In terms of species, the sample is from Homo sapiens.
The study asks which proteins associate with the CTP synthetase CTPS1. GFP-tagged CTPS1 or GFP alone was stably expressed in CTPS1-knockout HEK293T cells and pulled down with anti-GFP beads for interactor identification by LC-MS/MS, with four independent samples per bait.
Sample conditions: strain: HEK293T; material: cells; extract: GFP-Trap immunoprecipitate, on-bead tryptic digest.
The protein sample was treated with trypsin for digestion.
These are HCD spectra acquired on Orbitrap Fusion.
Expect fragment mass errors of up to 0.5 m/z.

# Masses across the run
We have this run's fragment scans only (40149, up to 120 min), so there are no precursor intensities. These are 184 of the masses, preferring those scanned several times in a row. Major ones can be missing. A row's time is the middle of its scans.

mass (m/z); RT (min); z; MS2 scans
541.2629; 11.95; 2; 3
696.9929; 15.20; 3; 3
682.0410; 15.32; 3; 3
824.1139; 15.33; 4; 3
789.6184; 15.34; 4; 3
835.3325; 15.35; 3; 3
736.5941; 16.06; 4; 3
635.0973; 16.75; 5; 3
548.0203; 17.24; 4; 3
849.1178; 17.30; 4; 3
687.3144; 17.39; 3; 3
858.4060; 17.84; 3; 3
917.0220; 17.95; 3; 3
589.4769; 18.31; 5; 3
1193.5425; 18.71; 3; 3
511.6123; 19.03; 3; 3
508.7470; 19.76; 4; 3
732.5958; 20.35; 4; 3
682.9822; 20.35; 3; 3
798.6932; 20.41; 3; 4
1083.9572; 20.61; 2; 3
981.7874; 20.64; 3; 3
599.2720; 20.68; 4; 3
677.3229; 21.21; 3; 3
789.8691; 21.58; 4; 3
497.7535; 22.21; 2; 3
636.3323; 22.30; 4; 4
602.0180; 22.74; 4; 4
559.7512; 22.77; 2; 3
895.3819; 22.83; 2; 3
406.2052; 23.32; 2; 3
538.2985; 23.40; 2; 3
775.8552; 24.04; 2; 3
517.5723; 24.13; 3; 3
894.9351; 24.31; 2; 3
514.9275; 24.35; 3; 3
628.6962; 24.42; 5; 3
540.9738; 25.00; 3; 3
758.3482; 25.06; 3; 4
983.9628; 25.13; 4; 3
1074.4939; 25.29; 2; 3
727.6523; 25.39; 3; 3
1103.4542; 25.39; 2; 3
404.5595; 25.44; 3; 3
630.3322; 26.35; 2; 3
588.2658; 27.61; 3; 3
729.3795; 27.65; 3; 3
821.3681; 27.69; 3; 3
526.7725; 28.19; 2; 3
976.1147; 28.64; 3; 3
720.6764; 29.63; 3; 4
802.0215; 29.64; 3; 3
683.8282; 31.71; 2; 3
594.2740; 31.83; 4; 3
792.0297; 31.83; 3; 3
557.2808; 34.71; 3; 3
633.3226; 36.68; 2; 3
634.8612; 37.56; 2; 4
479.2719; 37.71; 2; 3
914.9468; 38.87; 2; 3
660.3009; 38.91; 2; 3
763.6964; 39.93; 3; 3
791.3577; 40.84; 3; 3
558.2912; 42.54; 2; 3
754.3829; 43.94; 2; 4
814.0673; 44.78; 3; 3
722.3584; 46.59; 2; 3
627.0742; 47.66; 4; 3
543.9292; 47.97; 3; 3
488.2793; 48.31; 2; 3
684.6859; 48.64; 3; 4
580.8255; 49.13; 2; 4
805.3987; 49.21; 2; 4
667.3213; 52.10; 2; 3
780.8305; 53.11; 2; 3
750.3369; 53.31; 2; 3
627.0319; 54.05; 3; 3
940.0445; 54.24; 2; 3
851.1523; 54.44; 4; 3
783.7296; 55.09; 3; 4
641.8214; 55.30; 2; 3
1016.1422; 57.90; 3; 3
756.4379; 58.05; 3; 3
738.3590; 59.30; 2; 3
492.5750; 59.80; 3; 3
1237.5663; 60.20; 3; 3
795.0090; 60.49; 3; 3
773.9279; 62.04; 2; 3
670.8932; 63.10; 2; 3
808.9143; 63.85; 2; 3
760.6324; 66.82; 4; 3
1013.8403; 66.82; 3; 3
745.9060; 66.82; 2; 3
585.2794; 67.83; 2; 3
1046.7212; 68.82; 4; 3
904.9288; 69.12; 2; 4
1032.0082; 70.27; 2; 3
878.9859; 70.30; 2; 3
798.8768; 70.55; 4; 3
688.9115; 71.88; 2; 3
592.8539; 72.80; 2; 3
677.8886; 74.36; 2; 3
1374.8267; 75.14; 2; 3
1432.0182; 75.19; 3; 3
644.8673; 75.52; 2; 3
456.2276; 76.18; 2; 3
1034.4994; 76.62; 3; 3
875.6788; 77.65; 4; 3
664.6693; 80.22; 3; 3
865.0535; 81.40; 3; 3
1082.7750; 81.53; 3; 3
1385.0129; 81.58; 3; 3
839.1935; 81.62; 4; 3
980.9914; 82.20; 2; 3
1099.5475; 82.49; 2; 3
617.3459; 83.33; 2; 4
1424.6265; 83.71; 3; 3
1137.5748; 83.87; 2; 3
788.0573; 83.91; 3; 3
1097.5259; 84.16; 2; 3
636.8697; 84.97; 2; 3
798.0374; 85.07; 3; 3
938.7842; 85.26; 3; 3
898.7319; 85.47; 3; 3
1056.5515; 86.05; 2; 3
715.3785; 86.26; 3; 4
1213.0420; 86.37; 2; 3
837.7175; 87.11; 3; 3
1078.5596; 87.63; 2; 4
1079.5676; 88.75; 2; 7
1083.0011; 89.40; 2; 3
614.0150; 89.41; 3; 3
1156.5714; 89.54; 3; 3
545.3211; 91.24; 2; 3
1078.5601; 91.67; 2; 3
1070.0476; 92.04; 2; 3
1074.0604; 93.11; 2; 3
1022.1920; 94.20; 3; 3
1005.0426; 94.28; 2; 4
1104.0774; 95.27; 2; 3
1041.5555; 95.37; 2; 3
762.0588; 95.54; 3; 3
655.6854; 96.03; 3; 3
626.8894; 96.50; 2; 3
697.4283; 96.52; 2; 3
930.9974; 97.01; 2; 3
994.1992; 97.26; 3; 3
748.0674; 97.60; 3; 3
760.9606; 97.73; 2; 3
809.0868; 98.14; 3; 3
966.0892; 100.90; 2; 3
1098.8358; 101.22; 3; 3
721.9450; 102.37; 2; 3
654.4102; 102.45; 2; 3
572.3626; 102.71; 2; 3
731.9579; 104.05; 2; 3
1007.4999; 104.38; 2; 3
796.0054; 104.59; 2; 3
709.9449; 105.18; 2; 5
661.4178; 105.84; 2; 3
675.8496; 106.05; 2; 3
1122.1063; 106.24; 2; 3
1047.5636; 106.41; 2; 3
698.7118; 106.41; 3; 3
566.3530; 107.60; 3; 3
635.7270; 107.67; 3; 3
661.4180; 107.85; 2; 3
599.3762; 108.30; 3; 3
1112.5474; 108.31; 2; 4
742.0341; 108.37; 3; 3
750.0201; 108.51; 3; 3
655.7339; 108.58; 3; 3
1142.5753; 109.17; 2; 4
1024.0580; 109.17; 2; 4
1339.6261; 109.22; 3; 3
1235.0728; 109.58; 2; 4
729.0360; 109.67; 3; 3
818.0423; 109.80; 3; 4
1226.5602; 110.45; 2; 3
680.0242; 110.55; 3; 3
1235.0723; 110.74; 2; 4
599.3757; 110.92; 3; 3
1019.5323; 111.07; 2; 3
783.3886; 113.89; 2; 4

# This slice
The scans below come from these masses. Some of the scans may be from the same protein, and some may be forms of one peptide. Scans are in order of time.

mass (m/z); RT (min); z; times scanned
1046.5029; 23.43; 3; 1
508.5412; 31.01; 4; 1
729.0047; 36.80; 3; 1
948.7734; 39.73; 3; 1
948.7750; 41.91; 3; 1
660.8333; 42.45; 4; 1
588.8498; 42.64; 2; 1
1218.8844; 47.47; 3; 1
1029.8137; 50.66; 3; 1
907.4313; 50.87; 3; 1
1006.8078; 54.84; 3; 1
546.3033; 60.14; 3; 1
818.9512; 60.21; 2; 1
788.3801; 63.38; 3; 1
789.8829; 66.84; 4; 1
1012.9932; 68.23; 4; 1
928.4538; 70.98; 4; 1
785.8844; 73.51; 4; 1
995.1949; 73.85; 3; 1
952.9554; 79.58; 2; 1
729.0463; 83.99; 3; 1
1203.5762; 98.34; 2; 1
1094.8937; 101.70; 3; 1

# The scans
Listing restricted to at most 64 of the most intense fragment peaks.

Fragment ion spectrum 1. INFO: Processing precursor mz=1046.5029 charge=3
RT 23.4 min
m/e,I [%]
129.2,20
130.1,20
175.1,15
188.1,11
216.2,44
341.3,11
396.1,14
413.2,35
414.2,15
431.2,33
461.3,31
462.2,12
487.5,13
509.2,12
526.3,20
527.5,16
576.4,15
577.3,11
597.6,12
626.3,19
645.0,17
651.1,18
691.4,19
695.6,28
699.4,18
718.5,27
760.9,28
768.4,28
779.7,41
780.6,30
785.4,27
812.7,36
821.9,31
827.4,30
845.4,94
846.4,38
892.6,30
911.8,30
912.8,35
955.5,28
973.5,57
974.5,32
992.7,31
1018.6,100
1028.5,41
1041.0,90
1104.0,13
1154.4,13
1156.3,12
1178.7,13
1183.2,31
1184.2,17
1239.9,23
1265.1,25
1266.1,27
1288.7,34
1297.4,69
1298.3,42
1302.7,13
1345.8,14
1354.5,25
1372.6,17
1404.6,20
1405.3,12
Assignments:
461.3  y3+
576.4  y4+
691.4  y5+
845.4  y7+
973.5  y8+
487.5  y8++
1288.7  y11+
695.6  y12++
812.7  y14++
651.1  y17+++
1104.0  y19++
1154.4  y20++
1183.2  y21++
1239.9  y22++
1297.4  y23++
1404.6  y25++
216.2  b2+
431.2  b4+
130.1  y1-NH3+
955.5  y8-H2O+
413.2  b4-H2O+
526.3  b5-H2O+
188.1  a2+
645.0  y11++ or y17-H2O+++
827.4  y7-H2O+ or y22+++
462.2  y3+ isotope
846.4  y7+ isotope
974.5  y8+ isotope
Potential peptides: {"NTNTINNGTQQQAQSM(ox)TTTIKPGDDWKK at M+1": "toss-up, 45%", "NTNTINN(deam)GTQQQAQSM(ox)TTTIKPGDDWKK": "long shot, 25%", "NTNTIN(deam)NGTQQQAQSM(ox)TTTIKPGDDWKK": "long shot, 15%"}
Source protein: Probable ATP-dependent RNA helicase DDX6 (DDX6, P26196)

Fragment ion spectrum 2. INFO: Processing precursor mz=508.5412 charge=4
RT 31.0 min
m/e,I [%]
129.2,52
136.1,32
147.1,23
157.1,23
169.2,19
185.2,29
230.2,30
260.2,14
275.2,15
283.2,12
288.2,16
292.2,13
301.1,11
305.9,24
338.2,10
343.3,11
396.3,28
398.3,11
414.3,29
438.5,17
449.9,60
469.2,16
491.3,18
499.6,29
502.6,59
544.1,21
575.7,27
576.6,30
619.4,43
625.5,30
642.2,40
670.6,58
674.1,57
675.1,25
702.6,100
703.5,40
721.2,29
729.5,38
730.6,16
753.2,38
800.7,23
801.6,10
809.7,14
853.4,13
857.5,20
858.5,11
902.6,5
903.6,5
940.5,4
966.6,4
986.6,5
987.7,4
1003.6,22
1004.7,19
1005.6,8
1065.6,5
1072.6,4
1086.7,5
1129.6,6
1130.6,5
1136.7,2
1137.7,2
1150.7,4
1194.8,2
Assignments:
147.1  y1+
275.2  y2+
438.5  y3+
1003.6  y8+
1150.7  y9+
575.7  y9++
625.5  y10++
674.1  y11++
449.9  y11+++
702.6  y12++
753.2  y13++
809.7  y14++
185.2  b2+
414.3  b4+
343.3  b7++
129.2  y1-H2O+
986.6  y8-NH3+
396.3  b4-H2O+
157.1  a2+
502.6  y13+++ or y8++
136.1  immonium Y
Potential peptides: {"LATQLTGPVM(ox)PVRNVYKK": "near certain, 99%"}
Source protein: Large ribosomal subunit protein eL13 (RPL13, P26373)

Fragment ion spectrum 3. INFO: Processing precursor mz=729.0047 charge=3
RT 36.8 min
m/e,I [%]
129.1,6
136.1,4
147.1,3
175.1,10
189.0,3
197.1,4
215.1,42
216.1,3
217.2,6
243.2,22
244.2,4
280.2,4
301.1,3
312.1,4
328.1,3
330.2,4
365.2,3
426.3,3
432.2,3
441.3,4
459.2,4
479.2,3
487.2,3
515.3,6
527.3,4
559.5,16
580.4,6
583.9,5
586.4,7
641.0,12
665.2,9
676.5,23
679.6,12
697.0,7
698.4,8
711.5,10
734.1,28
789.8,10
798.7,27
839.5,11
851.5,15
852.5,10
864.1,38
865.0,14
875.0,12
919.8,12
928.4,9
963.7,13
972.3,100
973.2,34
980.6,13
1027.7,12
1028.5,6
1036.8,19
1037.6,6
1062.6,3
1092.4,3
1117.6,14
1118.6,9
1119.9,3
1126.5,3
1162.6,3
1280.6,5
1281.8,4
Assignments:
175.1  y1+
515.3  y4+
586.4  y5+
851.5  y7+
426.3  y7++
980.6  y8+
1117.6  y9+
559.5  y9++
1280.6  y10+
641.0  y10++
676.5  y11++
734.1  y12++
798.7  y13++
864.1  y14++
928.4  y15++
972.3  y16++
1036.8  y17++
243.2  b2+
330.2  b3+
459.2  b4+
312.1  b3-H2O+
441.3  b4-H2O+
215.1  a2+
136.1  immonium Y
852.5  y7+ isotope
1118.6  y9+ isotope
1281.8  y10+ isotope
Potential peptides: {"LESEMEDAYHEHQANLLR": "near certain, 99%"}
Source protein: Splicing factor, proline- and glutamine-rich (SFPQ, P23246)

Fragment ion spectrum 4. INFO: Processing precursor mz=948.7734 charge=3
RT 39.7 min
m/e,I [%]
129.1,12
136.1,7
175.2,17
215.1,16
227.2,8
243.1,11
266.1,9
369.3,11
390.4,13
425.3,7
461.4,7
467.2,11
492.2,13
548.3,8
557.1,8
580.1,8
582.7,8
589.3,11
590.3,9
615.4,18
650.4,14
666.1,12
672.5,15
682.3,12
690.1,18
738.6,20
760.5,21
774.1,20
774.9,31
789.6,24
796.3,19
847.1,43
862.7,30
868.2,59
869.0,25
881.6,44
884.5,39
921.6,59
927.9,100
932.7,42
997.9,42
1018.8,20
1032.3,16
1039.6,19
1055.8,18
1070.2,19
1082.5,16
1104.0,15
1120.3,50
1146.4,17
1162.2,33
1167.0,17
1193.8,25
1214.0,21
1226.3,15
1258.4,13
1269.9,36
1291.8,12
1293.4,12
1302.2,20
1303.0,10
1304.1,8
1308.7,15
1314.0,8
Relative to scan 3, this peptide measures about 659.31 Da heavier. Shared peaks include that scan's b2+ and y1+. Moved by the same mass, divided by the ion's charge: that scan's y14++ to 1193.8 (y19++ here), y15++ to 1258.4 (y20++ here).
Assignments:
175.2  y1+
580.1  y9++
615.4  y10++
997.9  y16++
1055.8  y17++
1120.3  y18++
1193.8  y19++
796.3  y19+++
1258.4  y20++
868.2  y21+++
243.1  b2+
461.4  b8++
1214.0  b20++
1269.9  b21++
847.1  b21+++
557.1  b14-H2O+++
215.1  a2+
136.1  immonium Y
Potential peptides: {"LESEM(ox)EDAYHEHQANLLRQDLMR": "near certain, 99%"}
Source protein: Splicing factor, proline- and glutamine-rich (SFPQ, P23246)

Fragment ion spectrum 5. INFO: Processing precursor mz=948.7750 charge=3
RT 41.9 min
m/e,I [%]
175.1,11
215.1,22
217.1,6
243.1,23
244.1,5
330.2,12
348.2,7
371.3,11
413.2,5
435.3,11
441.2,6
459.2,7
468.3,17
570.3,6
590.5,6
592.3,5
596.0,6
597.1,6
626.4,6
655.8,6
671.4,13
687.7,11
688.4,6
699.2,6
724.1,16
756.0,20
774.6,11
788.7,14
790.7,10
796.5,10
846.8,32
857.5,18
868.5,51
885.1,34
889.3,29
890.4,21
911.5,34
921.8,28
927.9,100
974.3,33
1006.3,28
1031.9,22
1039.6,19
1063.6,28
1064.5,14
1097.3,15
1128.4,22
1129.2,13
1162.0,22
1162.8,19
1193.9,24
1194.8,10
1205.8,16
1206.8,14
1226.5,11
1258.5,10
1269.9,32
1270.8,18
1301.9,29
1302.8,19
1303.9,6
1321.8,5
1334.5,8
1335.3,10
The same precursor as scan 4, but 2 min later. A modification may sit on another residue here, which would move the fragments between the two sites. Shared peaks include that scan's b2+, y1+, y19++, y20++ and y21+++.
Assignments:
175.1  y1+
435.3  y3+
687.7  y11++
756.0  y12++
889.3  y14++
1063.6  y17++
1128.4  y18++
1193.9  y19++
1258.5  y20++
1301.9  y21++
868.5  y21+++
911.5  y22+++
243.1  b2+
330.2  b3+
459.2  b4+
590.5  b5+
1334.5  b11+
1205.8  b20++
441.2  b4-H2O+
215.1  a2+
671.4  y16+++ or b17+++
1006.3  y16++ or b17++
Potential peptides: {"LESEMEDAYHEHQANLLRQDLM(ox)R": "near certain, 99%"}
Source protein: Splicing factor, proline- and glutamine-rich (SFPQ, P23246)

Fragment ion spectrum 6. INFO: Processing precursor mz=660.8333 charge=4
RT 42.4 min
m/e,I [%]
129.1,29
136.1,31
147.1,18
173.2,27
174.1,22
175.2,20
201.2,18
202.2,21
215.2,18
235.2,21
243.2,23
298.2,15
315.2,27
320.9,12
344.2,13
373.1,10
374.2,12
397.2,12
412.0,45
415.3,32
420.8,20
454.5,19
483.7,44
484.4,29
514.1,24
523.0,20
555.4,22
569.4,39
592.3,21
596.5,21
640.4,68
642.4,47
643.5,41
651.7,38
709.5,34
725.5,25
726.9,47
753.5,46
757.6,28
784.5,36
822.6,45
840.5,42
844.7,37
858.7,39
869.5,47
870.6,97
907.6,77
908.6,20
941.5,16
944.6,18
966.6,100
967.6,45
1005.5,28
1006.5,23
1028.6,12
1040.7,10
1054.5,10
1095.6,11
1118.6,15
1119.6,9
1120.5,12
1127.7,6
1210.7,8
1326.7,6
Assignments:
147.1  y1+
869.5  y9+
966.6  y10+
483.7  y10++
1095.6  y11+
757.6  y15++
844.7  y17++
944.6  y19++
569.4  b5+
640.4  b6+
320.9  b6++
753.5  b7+
840.5  b8+
420.8  b8++
1040.7  b10+
1127.7  b11+
201.2  y2-NH3+
725.5  a7+
129.1  a1+ or y1-H2O+
967.6  y10+ isotope
Potential peptides: {"RVAELALSLSSTSDDEPPSSVSHGAK": "near certain, 99%"}
Source protein: Cap-specific mRNA (nucleoside-2'-O-)-methyltransferase 1 (CMTR1, Q8N1G2)

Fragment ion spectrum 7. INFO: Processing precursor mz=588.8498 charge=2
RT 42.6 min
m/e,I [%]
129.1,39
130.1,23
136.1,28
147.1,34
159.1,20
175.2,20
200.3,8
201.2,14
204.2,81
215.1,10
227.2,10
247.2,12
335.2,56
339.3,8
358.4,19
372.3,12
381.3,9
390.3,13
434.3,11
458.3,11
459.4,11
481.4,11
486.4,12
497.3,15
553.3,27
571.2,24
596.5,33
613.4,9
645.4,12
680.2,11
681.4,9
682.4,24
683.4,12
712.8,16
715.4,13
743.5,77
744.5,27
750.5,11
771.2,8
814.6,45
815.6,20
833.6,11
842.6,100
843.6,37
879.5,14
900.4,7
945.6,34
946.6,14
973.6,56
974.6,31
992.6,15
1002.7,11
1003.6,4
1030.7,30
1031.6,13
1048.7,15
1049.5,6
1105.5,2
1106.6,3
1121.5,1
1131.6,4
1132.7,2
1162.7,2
Assignments:
147.1  y1+
204.2  y2+
335.2  y3+
434.3  y4+
1048.7  y9+
129.1  b2+
497.3  b5+
596.5  b6+
743.5  b7+
372.3  b7++
842.6  b8+
973.6  b9+
1030.7  b10+
744.5  b7+ isotope
843.6  b8+ isotope
974.6  b9+ isotope
1049.5  y9+ isotope
Potential peptides: {"AGRVLVFVMGK": "near certain, 98%"}
Source protein: Profilin-2 (PFN2, P35080)

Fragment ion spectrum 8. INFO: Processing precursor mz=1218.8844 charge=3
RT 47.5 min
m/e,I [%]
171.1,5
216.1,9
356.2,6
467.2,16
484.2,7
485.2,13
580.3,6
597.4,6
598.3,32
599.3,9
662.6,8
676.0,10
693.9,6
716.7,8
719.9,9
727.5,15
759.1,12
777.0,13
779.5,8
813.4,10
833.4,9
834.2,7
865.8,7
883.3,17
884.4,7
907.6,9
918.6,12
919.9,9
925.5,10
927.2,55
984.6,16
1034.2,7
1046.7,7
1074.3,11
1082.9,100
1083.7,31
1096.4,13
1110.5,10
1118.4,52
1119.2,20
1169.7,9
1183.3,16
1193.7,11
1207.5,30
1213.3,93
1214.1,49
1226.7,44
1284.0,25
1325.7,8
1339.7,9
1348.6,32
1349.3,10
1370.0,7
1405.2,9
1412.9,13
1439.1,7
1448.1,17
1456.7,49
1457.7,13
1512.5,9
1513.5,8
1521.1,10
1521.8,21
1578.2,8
Assignments:
662.6  y11++
927.2  y16++
984.6  y17++
1034.2  y18++
1082.9  y19++
1118.4  y20++
1284.0  y23++
1348.6  y24++
1412.9  y25++
1521.1  y27++
216.1  b2+
484.2  b5-H2O+
485.2  b5-NH3+
597.4  b6-H2O+
598.3  b6-NH3+
727.5  b7-NH3+
813.4  b8-H2O+
1213.3  precursor-H2O+++
599.3  b6-NH3+ isotope
Potential peptides: {"QSATNLESEEDSEAPVDSTLNNNRNQEFVSSSR": "very likely, 90%"}
Source protein: Glutamine and serine-rich protein 1 (QSER1, Q2KHR3)

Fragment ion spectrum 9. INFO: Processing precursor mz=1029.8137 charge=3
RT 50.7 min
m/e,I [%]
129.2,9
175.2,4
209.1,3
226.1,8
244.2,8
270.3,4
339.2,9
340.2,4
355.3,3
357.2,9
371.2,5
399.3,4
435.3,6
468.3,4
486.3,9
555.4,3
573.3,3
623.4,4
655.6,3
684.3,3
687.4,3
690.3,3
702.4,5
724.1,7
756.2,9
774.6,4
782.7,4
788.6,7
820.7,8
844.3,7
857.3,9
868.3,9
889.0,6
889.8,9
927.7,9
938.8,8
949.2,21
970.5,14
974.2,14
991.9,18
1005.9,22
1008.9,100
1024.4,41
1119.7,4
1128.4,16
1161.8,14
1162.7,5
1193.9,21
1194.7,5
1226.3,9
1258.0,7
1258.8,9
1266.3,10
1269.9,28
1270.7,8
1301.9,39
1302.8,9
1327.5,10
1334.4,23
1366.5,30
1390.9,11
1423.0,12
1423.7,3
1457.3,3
Against scan 5, this peptide measures about 243.12 Da heavier. Shared peaks include scan 5's y11++, y12++, y14++, y18++, y19++, y20++, y21++ and y21+++. Shifted by that mass, divided by the ion's charge: that scan's b2+ to 486.3 (b4+ here), b3+ to 573.3 (b5+ here), b4+ to 702.4 (b6+ here), b20++ to 1327.5 (b22++ here).
Assignments:
175.2  y1+
435.3  y3+
623.4  y10++
687.4  y11++
756.2  y12++
820.7  y13++
889.0  y14++
970.5  y15++
1128.4  y18++
1193.9  y19++
1258.0  y20++
1301.9  y21++
868.3  y21+++
1366.5  y22++
1423.0  y23++
991.9  y24+++
244.2  b2+
357.2  b3+
486.3  b4+
573.3  b5+
702.4  b6+
1269.9  b21++
1327.5  b22++
1457.3  b24++
226.1  b2-H2O+
339.2  b3-H2O+
468.3  b4-H2O+
555.4  b5-H2O+
684.3  b6-H2O+
Potential peptides: {"DKLESEMEDAYHEHQANLLRQDLM(ox)R": "near certain, 99%"}
Source protein: Splicing factor, proline- and glutamine-rich (SFPQ, P23246)

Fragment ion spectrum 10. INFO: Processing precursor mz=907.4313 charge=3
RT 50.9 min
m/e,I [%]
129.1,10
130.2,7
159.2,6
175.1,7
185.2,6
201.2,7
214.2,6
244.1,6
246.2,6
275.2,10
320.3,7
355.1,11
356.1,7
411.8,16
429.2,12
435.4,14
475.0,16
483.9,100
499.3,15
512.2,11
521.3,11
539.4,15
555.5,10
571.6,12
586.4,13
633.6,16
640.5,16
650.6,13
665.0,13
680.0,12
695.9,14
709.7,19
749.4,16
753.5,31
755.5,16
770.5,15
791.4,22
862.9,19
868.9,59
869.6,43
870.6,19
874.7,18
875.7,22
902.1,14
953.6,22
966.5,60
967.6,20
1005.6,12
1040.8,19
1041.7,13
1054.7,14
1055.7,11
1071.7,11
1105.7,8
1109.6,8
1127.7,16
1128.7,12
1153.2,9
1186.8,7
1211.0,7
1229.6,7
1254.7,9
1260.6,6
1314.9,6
Assignments:
275.2  y3+
499.3  y5+
869.6  y9+
435.4  y9++
966.5  y10+
483.9  y10++
640.5  b6+
753.5  b7+
953.6  b9+
1127.7  b11+
201.2  y2-NH3+
1109.6  b11-H2O+
868.9  b16-H2O++
1040.8  y20++ or b10+
870.6  y9+ isotope
967.6  y10+ isotope
1128.7  b11+ isotope
Potential peptides: {"RVAELALSLSSTS(ph)DDEPPSSVSHGAK": "toss-up, 40%", "RVAELALSLSS(ph)TSDDEPPSSVSHGAK": "long shot, 25%", "RVAELALSLSST(ph)SDDEPPSSVSHGAK": "long shot, 15%", "RVAELALSLS(ph)STSDDEPPSSVSHGAK": "long shot, 10%", "another sequence or form": "long shot, 10%"}
Source protein: Cap-specific mRNA (nucleoside-2'-O-)-methyltransferase 1 (CMTR1, Q8N1G2)

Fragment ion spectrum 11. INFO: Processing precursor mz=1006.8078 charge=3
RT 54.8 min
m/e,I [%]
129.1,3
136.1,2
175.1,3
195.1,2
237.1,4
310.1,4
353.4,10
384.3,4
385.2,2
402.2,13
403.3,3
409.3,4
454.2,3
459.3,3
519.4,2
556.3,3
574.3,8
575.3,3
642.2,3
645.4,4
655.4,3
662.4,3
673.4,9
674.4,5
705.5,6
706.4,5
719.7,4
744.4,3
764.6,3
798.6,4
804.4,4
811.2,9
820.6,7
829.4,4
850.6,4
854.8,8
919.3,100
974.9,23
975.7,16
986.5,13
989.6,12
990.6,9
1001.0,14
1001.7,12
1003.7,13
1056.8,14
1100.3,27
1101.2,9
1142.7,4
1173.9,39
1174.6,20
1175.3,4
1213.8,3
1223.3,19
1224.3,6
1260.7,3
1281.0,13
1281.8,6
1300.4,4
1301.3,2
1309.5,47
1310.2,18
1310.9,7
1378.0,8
Assignments:
175.1  y1+
705.5  y5+
353.4  y5++
662.4  y11++
811.2  y14++
854.8  y15++
919.3  y16++
1173.9  y21++
1223.3  y22++
1281.0  y23++
1378.0  y25++
459.3  b4+
574.3  b5+
673.4  b6+
556.3  b5-H2O+
655.4  b6-H2O+
237.1  a2+
645.4  a6+
402.2  y3+ or b3+
1056.8  y19++ or b20++
1100.3  y20++ or b21++
1309.5  y24++ or b24++
1001.0  precursor-H2O+++
136.1  immonium Y
575.3  b5+ isotope
674.4  b6+ isotope
Potential peptides: {"TYHGDVFSTSSESPSIISSESDFRQVR": "near certain, 99%"}
Source protein: Tyrosine-protein phosphatase non-receptor type 13 (PTPN13, Q12923)

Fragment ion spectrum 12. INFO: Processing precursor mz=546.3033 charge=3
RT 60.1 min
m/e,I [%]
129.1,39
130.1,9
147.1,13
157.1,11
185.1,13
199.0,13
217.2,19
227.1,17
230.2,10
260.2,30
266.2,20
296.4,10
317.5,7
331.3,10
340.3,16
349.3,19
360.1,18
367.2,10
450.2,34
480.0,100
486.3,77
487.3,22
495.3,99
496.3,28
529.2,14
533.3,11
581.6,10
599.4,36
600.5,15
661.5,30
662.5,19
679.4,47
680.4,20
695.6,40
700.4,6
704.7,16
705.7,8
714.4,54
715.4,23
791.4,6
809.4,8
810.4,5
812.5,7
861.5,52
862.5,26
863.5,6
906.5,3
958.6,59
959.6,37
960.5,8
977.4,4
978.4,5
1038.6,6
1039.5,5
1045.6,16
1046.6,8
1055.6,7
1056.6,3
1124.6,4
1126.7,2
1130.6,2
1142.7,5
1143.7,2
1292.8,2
Assignments:
147.1  y1+
260.2  y2+
486.3  y4+
599.4  y5+
714.4  y6+
861.5  y7+
958.6  y8+
480.0  y8++
1045.6  y9+
1142.7  y10+
704.7  y13++
230.2  b2+
495.3  b5+
679.4  b7+
340.3  b7++
1038.6  b10+
129.1  y1-H2O+
1124.6  y10-H2O+
1292.8  y12-H2O+
331.3  b7-H2O++
906.5  b9-NH3+
487.3  y4+ isotope
496.3  b5+ isotope
600.5  y5+ isotope
680.4  b7+ isotope
715.4  y6+ isotope
862.5  y7+ isotope
959.6  y8+ isotope
1039.5  b10+ isotope
1046.6  y9+ isotope
1143.7  y10+ isotope
Potential peptides: {"KTPPAPSPFDLPELK": "near certain, 99%"}
Source protein: Chromosome-associated kinesin KIF4A (KIF4A, O95239)

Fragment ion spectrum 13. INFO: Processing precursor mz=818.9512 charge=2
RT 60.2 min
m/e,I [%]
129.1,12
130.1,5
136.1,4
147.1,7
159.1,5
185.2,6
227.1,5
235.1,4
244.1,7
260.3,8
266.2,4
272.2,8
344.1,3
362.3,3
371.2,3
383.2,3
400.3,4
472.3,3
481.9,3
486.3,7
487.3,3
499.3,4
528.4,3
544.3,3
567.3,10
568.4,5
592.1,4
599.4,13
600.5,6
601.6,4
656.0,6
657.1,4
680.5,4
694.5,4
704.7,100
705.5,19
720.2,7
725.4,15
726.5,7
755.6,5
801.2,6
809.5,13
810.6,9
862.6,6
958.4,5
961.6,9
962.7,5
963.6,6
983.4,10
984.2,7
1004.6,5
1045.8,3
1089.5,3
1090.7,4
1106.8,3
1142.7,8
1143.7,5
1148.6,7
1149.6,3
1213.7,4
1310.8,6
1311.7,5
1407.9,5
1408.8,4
The same neutral mass as scan 12, in a different charge state and at about the same time. Shared peaks include scan 12's y1+, y2+, y4+, y5+, y10+ and y13++.
Assignments:
147.1  y1+
260.3  y2+
486.3  y4+
599.4  y5+
1142.7  y10+
1213.7  y11+
1310.8  y12+
656.0  y12++
1407.9  y13+
704.7  y13++
129.1  y1-H2O+
371.2  y3-H2O+
567.3  b11-H2O++
809.5  precursor-H2O++
600.5  y5+ isotope
1143.7  y10+ isotope
1311.7  y12+ isotope
1408.8  y13+ isotope
Potential peptides: {"KTPPAPSPFDLPELK": "near certain, 99%"}
Source protein: Chromosome-associated kinesin KIF4A (KIF4A, O95239)

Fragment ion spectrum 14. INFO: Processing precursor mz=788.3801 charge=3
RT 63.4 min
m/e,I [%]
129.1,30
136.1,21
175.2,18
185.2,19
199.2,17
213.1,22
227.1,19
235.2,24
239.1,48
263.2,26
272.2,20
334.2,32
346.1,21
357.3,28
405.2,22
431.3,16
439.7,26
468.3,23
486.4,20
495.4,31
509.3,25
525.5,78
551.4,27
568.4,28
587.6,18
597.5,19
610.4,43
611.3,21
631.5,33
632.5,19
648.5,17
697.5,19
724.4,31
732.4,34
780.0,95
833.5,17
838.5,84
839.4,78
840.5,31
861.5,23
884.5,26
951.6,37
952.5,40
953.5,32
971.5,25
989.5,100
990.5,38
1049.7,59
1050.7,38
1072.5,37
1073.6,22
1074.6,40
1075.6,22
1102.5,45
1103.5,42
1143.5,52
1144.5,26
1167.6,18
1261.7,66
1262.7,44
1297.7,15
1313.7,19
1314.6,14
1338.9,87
Assignments:
551.4  y4+
952.5  y7+
1049.7  y8+
525.5  y8++
1261.7  y10+
631.5  y10++
732.4  b7+
861.5  b8+
989.5  b9+
495.4  b9++
1102.5  b10+
129.1  y1-H2O+
971.5  b9-H2O+
697.5  b13-H2O++
431.3  b8++ or a4+
136.1  immonium Y
990.5  b9+ isotope
1050.7  y8+ isotope
1262.7  y10+ isotope
Potential peptides: {"TSNRASDEQIPDPWSQYLQK": "very likely, 90%"}
Source protein: Trafficking protein particle complex subunit 8 (TRAPPC8, Q9Y2L5)

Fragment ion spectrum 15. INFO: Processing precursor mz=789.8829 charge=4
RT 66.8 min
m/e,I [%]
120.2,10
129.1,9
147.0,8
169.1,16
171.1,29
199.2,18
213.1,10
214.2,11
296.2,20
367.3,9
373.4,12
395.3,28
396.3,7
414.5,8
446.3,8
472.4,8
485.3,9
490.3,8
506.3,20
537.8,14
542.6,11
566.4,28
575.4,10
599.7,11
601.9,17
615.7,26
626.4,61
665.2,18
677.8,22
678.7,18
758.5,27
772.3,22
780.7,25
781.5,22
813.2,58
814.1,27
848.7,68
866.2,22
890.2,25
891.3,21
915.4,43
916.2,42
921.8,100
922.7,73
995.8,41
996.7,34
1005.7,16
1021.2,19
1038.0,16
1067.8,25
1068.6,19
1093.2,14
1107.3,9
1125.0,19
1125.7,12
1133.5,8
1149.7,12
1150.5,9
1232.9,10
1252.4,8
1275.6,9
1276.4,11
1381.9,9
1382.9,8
Assignments:
147.0  y1+
373.4  y3+
472.4  y4+
772.3  y6+
813.2  y13++
848.7  y14++
995.8  y16++
1067.8  y18++
1125.0  y19++
1275.6  y23++
1381.9  y25++
199.2  b2+
296.2  b3+
395.3  b4+
129.1  y1-H2O+
171.1  a2+
921.8  y15++ or y25+++
1005.7  y8-NH3+ or b11-H2O+
1149.7  b22++ or b13-H2O+
120.2  immonium F
396.3  b4+ isotope
Potential peptides: {"TPPVPDSGSANGSFFAPSRDM(ox)YSHYVLLK": "near certain, 99%"}
Source protein: Mid1-interacting protein 1 (MID1IP1, Q9NPA3)

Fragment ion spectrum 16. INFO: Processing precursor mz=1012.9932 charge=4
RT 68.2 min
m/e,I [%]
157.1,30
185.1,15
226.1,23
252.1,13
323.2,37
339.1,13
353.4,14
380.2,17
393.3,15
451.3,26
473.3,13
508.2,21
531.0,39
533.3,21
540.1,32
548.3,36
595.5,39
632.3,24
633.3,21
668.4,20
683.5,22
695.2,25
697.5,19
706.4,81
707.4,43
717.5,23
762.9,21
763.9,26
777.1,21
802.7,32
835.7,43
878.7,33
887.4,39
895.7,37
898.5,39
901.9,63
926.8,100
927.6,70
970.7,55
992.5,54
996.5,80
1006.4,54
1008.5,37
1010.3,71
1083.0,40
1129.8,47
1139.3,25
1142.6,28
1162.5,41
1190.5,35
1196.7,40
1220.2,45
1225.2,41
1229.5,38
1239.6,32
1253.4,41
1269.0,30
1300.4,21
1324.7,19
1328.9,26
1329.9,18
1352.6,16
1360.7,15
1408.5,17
Assignments: no ion series assigned
Potential peptides: none found

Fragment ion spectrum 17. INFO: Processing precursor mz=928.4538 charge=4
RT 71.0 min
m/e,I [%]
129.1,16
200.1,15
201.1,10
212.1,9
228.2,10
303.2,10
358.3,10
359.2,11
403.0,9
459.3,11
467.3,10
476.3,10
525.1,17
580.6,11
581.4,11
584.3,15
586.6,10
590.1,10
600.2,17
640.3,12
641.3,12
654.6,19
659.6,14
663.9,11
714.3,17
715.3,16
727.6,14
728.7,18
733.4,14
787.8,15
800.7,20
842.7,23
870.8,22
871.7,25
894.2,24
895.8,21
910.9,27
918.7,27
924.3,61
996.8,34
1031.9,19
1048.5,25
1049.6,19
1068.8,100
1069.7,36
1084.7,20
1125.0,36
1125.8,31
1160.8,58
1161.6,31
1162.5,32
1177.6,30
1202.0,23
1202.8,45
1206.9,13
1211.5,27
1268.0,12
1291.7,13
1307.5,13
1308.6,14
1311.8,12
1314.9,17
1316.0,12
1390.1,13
Assignments:
476.3  y4+
303.2  y5++
733.4  y6+
403.0  y7++
467.3  y8++
1048.5  y9+
525.1  y9++
1177.6  y10+
895.8  y16++
228.2  b2+
842.7  b7+
1084.7  b9+
600.2  b10++
1311.8  b11+
1068.8  b18++
1125.0  b19++
1160.8  b20++
1211.5  b21++
1268.0  b22++
1390.1  b24++
129.1  y1-H2O+
459.3  y4-NH3+
200.1  a2+
924.3  precursor-H2O++++
1049.6  y9+ isotope
Potential peptides: {"NISEIRELENIEEHQSVDIATLEDEAQENKSK": "near certain, 99%"}
Source protein: Structural maintenance of chromosomes protein 6 (SMC6, Q96SB8)

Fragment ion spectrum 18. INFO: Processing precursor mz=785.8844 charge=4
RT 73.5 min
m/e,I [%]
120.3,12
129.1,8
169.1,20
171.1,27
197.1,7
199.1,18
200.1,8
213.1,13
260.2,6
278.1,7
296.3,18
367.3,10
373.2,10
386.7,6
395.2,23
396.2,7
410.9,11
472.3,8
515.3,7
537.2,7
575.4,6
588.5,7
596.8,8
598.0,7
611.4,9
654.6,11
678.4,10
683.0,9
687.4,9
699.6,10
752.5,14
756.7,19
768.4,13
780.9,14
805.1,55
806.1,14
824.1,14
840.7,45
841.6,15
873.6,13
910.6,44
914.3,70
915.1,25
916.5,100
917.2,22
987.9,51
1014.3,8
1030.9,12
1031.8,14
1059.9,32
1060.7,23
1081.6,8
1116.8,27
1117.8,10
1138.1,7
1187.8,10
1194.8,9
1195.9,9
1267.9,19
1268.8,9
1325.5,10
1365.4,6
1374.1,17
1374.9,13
Against scan 15, the neutral mass is about 15.99 Da lighter. Shared peaks include scan 15's b2+, b3+, b4+, y3+ and y4+. Shifted by that mass, divided by the ion's charge: that scan's y13++ to 805.1, y14++ to 840.7, y16++ to 987.9, y19++ to 1116.8, y23++ to 1267.9.
Assignments:
260.2  y2+
373.2  y3+
472.3  y4+
386.7  y6++
756.7  y12++
805.1  y13++
840.7  y14++
914.3  y15++
987.9  y16++
1030.9  y17++
1116.8  y19++
1195.9  y21++
1267.9  y23++
1325.5  y24++
1374.1  y25++
916.5  y25+++
199.1  b2+
296.3  b3+
395.2  b4+
129.1  y1-H2O+
278.1  b3-H2O+
171.1  a2+
1059.9  b21++ or y18++
120.3  immonium F
396.2  b4+ isotope
Potential peptides: {"TPPVPDSGSANGSFFAPSRDMYSHYVLLK": "near certain, 99%"}
Source protein: Mid1-interacting protein 1 (MID1IP1, Q9NPA3)

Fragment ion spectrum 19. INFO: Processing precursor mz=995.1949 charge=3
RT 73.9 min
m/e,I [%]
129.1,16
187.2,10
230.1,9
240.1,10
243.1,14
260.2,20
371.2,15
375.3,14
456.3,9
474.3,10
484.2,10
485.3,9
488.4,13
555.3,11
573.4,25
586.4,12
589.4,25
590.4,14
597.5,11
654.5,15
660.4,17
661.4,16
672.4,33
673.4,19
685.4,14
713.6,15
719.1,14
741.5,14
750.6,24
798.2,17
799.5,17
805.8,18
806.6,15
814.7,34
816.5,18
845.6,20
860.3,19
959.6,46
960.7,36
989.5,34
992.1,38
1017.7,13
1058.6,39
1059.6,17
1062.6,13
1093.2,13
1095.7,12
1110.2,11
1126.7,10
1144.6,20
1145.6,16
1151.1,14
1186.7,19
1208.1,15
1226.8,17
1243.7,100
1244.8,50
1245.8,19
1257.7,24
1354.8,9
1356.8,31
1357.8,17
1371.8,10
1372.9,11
Assignments:
260.2  y2+
375.3  y3+
488.4  y4+
589.4  y5+
660.4  y6+
845.6  y8+
959.6  y9+
1058.6  y10+
1186.7  y11+
1243.7  y12+
1356.8  y13+
474.3  b4+
573.4  b5+
672.4  b6+
816.5  b8+
1144.6  b11+
1257.7  b12+
1371.8  b13+
750.6  b14++
814.7  b15++
129.1  y1-H2O+
456.3  b4-H2O+
555.3  b5-H2O+
654.5  b6-H2O+
1126.7  b11-H2O+
741.5  b14-H2O++
989.5  precursor-H2O+++
673.4  b6+ isotope
960.7  y9+ isotope
1059.6  y10+ isotope
1145.6  b11+ isotope
1244.8  y12+ isotope
1357.8  y13+ isotope
Potential peptides: {"KEESVVGSVTQLNQQIGQVNNAATLDLK": "near certain, 99%"}
Source protein: Glutamine and serine-rich protein 1 (QSER1, Q2KHR3)

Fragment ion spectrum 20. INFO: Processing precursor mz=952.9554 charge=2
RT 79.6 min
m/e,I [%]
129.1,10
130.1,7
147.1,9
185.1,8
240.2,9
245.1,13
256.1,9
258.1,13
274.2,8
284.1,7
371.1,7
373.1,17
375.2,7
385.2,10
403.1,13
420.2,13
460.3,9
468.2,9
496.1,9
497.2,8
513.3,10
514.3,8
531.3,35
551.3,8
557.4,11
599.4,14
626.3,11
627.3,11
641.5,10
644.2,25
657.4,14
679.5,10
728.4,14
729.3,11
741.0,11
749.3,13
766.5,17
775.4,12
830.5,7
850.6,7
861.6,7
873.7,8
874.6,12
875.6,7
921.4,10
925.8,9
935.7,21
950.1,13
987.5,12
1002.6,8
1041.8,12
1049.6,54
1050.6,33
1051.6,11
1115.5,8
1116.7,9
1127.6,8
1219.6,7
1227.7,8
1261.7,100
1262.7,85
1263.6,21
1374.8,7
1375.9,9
Compared with scan 14, this peptide measures about 458.22 Da lighter. Shared peaks include that scan's y4+, y8+ and y10+. Moved by the same mass: scan 14's b7+ to 274.2 (b3+ here), b8+ to 403.1 (b4+ here), b9+ to 531.3 (b5+ here), b10+ to 644.2 (b6+ here).
Assignments:
147.1  y1+
551.3  y4+
679.5  y5+
766.5  y6+
1049.6  y8+
1261.7  y10+
1374.8  y11+
274.2  b3+
403.1  b4+
531.3  b5+
644.2  b6+
129.1  y1-H2O+
258.1  y2-NH3+
371.1  y3-NH3+
256.1  b3-H2O+
385.2  b4-H2O+
513.3  b5-H2O+
626.3  b6-H2O+
375.2  a4+
1050.6  y8+ isotope
1262.7  y10+ isotope
Potential peptides: {"ASDEQIPDPWSQYLQK": "near certain, 99%"}
Source protein: Trafficking protein particle complex subunit 8 (TRAPPC8, Q9Y2L5)

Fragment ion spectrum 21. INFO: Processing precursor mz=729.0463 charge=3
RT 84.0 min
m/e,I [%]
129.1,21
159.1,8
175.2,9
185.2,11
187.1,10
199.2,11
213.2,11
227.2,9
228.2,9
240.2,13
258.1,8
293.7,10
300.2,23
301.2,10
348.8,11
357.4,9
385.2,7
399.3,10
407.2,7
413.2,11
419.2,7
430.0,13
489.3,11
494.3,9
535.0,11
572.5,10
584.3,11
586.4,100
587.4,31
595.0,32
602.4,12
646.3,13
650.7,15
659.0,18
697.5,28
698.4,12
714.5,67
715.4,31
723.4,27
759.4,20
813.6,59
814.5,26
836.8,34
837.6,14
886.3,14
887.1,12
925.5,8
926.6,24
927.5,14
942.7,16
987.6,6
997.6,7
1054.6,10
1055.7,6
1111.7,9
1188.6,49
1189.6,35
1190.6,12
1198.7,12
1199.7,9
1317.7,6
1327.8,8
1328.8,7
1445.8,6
Assignments:
175.2  y1+
926.6  y8+
1188.6  y10+
595.0  y10++
836.8  y14++
300.2  b3+
399.3  b4+
997.6  b9+
659.0  y11++ or b12++
714.5  b13-H2O++ or y12-H2O++
927.5  y8+ isotope
1189.6  y10+ isotope
Potential peptides: {"DLAVDLIEKYVGQ(deam)FLASM(ox)R": "likely, 80%", "another sequence or form": "long shot, 20%"}
Source protein: Zinc finger ZZ-type and EF-hand domain-containing protein 1 (ZZEF1, O43149), if the peptide is right

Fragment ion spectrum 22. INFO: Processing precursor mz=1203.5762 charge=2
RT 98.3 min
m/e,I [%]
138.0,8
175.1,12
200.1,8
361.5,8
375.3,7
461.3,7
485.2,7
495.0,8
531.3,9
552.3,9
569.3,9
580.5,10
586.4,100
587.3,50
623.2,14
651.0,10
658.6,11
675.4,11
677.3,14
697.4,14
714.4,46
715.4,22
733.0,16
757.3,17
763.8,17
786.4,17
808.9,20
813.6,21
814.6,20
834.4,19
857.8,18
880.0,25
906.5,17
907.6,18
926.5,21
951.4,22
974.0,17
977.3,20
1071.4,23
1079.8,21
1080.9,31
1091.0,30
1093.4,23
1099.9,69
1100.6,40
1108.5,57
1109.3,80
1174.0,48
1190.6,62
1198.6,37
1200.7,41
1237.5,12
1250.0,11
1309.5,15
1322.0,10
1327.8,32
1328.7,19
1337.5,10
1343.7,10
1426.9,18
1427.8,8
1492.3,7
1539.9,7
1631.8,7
Assignments: no ion series assigned
Potential peptides: unassigned

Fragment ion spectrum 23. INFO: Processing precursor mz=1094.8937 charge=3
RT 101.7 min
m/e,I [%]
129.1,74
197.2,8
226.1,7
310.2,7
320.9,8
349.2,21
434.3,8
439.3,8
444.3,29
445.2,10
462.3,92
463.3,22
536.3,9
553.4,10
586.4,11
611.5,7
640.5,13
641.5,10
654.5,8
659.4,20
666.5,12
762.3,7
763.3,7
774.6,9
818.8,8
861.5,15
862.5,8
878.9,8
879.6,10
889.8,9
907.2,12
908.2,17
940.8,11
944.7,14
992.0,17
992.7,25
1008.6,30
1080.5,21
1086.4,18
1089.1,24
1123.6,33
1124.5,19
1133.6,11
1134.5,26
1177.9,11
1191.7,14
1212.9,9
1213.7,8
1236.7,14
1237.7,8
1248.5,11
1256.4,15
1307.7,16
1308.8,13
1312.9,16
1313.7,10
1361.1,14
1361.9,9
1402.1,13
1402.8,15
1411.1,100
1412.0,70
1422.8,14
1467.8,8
Assignments:
659.4  y5+
774.6  y6+
861.5  y7+
1008.6  y8+
1123.6  y9+
1236.7  y10+
1307.7  y11+
654.5  y11++
1422.8  y12+
907.2  y15++
1134.5  y20++
1191.7  y21++
1256.4  y22++
1312.9  y23++
1411.1  y25++
349.2  b3+
462.3  b4+
1080.5  b20++
129.1  y1-H2O+
444.3  b4-H2O+
640.5  b6-H2O+
434.3  a4+
445.2  b4-H2O+ isotope
463.3  b4+ isotope
862.5  y7+ isotope
1124.5  y9+ isotope
1237.7  y10+ isotope
1308.8  y11+ isotope
Potential peptides: {"GYKIPVIENLGATLDQFDAIDFSDNEIRK at M+1": "toss-up, 60%", "GYKIPVIEN(deam)LGATLDQFDAIDFSDNEIRK": "long shot, 20%", "GYKIPVIENLGATLDQ(deam)FDAIDFSDNEIRK": "long shot, 5%", "another sequence or form": "long shot, 15%"}
Source protein: U2 small nuclear ribonucleoprotein A' (SNRPA1, P09661)

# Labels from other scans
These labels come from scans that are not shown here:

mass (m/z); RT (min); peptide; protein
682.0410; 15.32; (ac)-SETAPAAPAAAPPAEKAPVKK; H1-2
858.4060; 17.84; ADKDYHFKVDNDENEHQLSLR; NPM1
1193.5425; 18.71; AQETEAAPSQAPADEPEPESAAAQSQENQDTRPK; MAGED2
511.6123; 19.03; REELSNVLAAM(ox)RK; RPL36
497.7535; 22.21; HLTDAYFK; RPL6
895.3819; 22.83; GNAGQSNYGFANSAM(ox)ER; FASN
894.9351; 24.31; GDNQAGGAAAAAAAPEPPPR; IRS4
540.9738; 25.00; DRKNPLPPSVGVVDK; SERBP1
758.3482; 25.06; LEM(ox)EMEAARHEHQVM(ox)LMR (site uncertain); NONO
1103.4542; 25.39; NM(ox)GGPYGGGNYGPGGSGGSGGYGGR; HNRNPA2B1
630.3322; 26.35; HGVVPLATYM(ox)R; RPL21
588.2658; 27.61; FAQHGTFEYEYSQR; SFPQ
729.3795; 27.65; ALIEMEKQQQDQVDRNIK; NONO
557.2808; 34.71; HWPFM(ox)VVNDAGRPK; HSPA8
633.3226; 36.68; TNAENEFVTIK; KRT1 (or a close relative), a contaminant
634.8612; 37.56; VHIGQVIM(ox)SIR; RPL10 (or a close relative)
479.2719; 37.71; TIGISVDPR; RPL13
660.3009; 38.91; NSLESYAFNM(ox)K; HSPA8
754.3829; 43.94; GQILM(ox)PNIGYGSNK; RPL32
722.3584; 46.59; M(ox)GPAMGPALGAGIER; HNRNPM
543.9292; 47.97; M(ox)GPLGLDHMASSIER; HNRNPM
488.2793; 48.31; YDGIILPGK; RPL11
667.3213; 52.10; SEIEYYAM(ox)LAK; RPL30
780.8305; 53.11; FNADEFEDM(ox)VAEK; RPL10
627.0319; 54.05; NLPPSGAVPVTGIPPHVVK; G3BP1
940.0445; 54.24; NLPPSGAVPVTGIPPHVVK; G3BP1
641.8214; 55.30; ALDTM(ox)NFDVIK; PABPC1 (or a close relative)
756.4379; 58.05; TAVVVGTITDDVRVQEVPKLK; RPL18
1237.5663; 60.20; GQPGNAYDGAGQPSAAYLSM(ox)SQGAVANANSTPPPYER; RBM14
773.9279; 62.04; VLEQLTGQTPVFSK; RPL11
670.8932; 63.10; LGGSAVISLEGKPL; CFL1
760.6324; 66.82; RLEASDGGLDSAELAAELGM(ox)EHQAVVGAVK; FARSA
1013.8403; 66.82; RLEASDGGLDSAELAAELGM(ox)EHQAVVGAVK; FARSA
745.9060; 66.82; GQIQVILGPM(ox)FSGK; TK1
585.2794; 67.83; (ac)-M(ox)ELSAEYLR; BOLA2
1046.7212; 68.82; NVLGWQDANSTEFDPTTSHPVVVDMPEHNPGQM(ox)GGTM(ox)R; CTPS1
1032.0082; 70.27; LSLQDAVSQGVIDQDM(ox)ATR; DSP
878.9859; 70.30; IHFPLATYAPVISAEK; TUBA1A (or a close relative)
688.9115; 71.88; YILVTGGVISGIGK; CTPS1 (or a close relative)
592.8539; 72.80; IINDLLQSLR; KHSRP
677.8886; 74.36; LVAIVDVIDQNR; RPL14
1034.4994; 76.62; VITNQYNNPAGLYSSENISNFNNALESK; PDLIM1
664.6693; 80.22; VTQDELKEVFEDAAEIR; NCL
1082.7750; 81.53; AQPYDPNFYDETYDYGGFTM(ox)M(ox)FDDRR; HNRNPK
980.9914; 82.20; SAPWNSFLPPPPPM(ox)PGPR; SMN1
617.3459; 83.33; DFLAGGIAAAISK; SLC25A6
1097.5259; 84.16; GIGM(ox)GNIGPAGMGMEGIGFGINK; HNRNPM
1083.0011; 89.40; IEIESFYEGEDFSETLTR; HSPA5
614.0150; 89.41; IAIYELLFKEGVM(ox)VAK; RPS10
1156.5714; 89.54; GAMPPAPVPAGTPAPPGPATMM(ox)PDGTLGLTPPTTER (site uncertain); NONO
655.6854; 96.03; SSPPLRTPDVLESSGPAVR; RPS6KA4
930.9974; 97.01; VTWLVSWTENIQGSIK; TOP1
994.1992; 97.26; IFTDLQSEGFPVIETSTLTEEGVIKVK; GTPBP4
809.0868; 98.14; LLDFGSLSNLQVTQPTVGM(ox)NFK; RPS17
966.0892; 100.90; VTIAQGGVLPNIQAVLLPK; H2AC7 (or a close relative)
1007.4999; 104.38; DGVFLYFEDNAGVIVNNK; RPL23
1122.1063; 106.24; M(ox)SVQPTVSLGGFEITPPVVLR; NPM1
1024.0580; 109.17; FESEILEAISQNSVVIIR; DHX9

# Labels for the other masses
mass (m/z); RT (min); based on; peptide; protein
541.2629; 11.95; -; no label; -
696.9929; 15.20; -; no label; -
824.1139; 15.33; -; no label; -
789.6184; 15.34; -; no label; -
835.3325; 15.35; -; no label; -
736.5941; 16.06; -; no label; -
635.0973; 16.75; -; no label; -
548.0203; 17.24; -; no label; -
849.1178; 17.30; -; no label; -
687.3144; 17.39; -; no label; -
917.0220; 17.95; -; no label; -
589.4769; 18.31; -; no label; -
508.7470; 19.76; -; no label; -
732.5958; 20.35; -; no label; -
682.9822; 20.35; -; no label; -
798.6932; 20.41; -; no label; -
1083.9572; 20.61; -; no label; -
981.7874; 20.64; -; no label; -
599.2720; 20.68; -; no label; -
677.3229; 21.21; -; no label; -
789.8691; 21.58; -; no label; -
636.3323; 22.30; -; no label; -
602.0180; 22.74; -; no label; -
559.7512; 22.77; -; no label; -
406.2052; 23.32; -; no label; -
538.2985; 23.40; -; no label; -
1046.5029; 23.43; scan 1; NTNTINNGTQQQAQSM(ox)TTTIKPGDDWKK at M+1 (modification uncertain); DDX6
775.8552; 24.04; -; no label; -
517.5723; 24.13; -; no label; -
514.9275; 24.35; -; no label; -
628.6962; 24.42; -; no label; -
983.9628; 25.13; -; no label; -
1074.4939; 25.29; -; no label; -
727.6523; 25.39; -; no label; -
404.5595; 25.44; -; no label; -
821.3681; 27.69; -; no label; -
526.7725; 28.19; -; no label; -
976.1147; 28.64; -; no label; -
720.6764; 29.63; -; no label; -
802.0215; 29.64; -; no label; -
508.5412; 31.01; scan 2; LATQLTGPVM(ox)PVRNVYKK; RPL13
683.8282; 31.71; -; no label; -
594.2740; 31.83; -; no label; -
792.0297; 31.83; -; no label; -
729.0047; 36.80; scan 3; LESEMEDAYHEHQANLLR; SFPQ
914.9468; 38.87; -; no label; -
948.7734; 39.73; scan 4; LESEM(ox)EDAYHEHQANLLRQDLMR; SFPQ
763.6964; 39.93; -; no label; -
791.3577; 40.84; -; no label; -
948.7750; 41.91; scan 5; LESEMEDAYHEHQANLLRQDLM(ox)R; SFPQ
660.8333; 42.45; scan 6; RVAELALSLSSTSDDEPPSSVSHGAK; CMTR1
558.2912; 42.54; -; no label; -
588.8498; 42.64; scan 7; AGRVLVFVMGK; PFN2
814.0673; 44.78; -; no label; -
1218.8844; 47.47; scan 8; QSATNLESEEDSEAPVDSTLNNNRNQEFVSSSR; QSER1
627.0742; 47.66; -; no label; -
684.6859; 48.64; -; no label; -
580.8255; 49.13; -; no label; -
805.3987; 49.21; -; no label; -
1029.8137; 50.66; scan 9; DKLESEMEDAYHEHQANLLRQDLM(ox)R; SFPQ
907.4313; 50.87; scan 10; RVAELALSLSSTS(ph)DDEPPSSVSHGAK (site uncertain); CMTR1
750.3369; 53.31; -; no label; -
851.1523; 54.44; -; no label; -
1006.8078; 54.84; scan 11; TYHGDVFSTSSESPSIISSESDFRQVR; PTPN13
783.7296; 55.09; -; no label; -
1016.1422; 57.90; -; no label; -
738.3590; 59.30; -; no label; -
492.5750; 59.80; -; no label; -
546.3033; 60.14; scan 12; KTPPAPSPFDLPELK; KIF4A
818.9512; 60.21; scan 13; KTPPAPSPFDLPELK; KIF4A
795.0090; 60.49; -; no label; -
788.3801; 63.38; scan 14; TSNRASDEQIPDPWSQYLQK; TRAPPC8
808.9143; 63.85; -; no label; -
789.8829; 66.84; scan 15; TPPVPDSGSANGSFFAPSRDM(ox)YSHYVLLK; MID1IP1
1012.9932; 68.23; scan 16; no label; -
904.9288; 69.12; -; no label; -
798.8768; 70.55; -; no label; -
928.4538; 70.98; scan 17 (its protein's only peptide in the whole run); NISEIRELENIEEHQSVDIATLEDEAQENKSK; SMC6 (rests on one peptide)
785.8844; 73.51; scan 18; TPPVPDSGSANGSFFAPSRDMYSHYVLLK; MID1IP1
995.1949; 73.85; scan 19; KEESVVGSVTQLNQQIGQVNNAATLDLK; QSER1
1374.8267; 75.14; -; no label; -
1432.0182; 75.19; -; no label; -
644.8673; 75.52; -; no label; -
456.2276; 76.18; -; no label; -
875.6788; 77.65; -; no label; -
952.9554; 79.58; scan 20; ASDEQIPDPWSQYLQK; TRAPPC8
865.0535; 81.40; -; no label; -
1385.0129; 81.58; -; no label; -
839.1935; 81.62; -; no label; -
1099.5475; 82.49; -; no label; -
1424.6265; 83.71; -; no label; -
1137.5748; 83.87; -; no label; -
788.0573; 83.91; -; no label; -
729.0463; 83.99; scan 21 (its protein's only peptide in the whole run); DLAVDLIEKYVGQ(deam)FLASM(ox)R (uncertain); ZZEF1, if the peptide is right (rests on one peptide)
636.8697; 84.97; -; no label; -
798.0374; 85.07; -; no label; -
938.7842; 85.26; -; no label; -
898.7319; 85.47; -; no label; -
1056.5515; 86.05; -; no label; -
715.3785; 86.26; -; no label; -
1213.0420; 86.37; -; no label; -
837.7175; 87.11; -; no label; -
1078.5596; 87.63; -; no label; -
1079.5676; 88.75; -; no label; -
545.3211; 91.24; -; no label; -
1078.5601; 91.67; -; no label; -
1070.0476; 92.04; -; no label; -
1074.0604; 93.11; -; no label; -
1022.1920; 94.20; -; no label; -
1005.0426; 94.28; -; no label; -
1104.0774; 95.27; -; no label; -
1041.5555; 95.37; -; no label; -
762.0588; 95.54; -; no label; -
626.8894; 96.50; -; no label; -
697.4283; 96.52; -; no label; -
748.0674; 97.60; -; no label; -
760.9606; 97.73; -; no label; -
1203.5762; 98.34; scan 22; no label; -
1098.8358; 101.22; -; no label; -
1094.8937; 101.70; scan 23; GYKIPVIENLGATLDQFDAIDFSDNEIRK at M+1 (modification uncertain); SNRPA1
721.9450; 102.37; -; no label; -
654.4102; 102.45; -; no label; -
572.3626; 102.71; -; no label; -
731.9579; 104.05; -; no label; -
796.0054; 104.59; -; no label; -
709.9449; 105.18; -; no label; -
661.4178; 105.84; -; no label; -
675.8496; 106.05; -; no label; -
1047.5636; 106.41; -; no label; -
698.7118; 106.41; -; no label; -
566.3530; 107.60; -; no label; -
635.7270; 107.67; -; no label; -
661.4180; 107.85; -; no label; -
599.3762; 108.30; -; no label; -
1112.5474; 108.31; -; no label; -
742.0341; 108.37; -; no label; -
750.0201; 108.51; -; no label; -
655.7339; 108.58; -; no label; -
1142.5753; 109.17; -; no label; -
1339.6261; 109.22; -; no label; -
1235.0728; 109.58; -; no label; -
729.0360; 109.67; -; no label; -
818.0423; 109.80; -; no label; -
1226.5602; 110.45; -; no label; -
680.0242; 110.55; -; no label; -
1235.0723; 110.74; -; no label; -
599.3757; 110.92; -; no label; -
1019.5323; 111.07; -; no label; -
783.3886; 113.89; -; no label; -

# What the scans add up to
- Scans 3, 4, 5 and 9: 3 peptides of Splicing factor, proline- and glutamine-rich (SFPQ, P23246). These scans cover residues 517-541 of its 707 residues.
- Scans 8 and 19: 2 peptides of Glutamine and serine-rich protein 1 (QSER1, Q2KHR3). These scans cover residues 631-658 and 980-1012 of its 1735 residues.
- Scans 14 and 20: 2 peptides of Trafficking protein particle complex subunit 8 (TRAPPC8, Q9Y2L5). These scans cover residues 232-251 of its 1435 residues.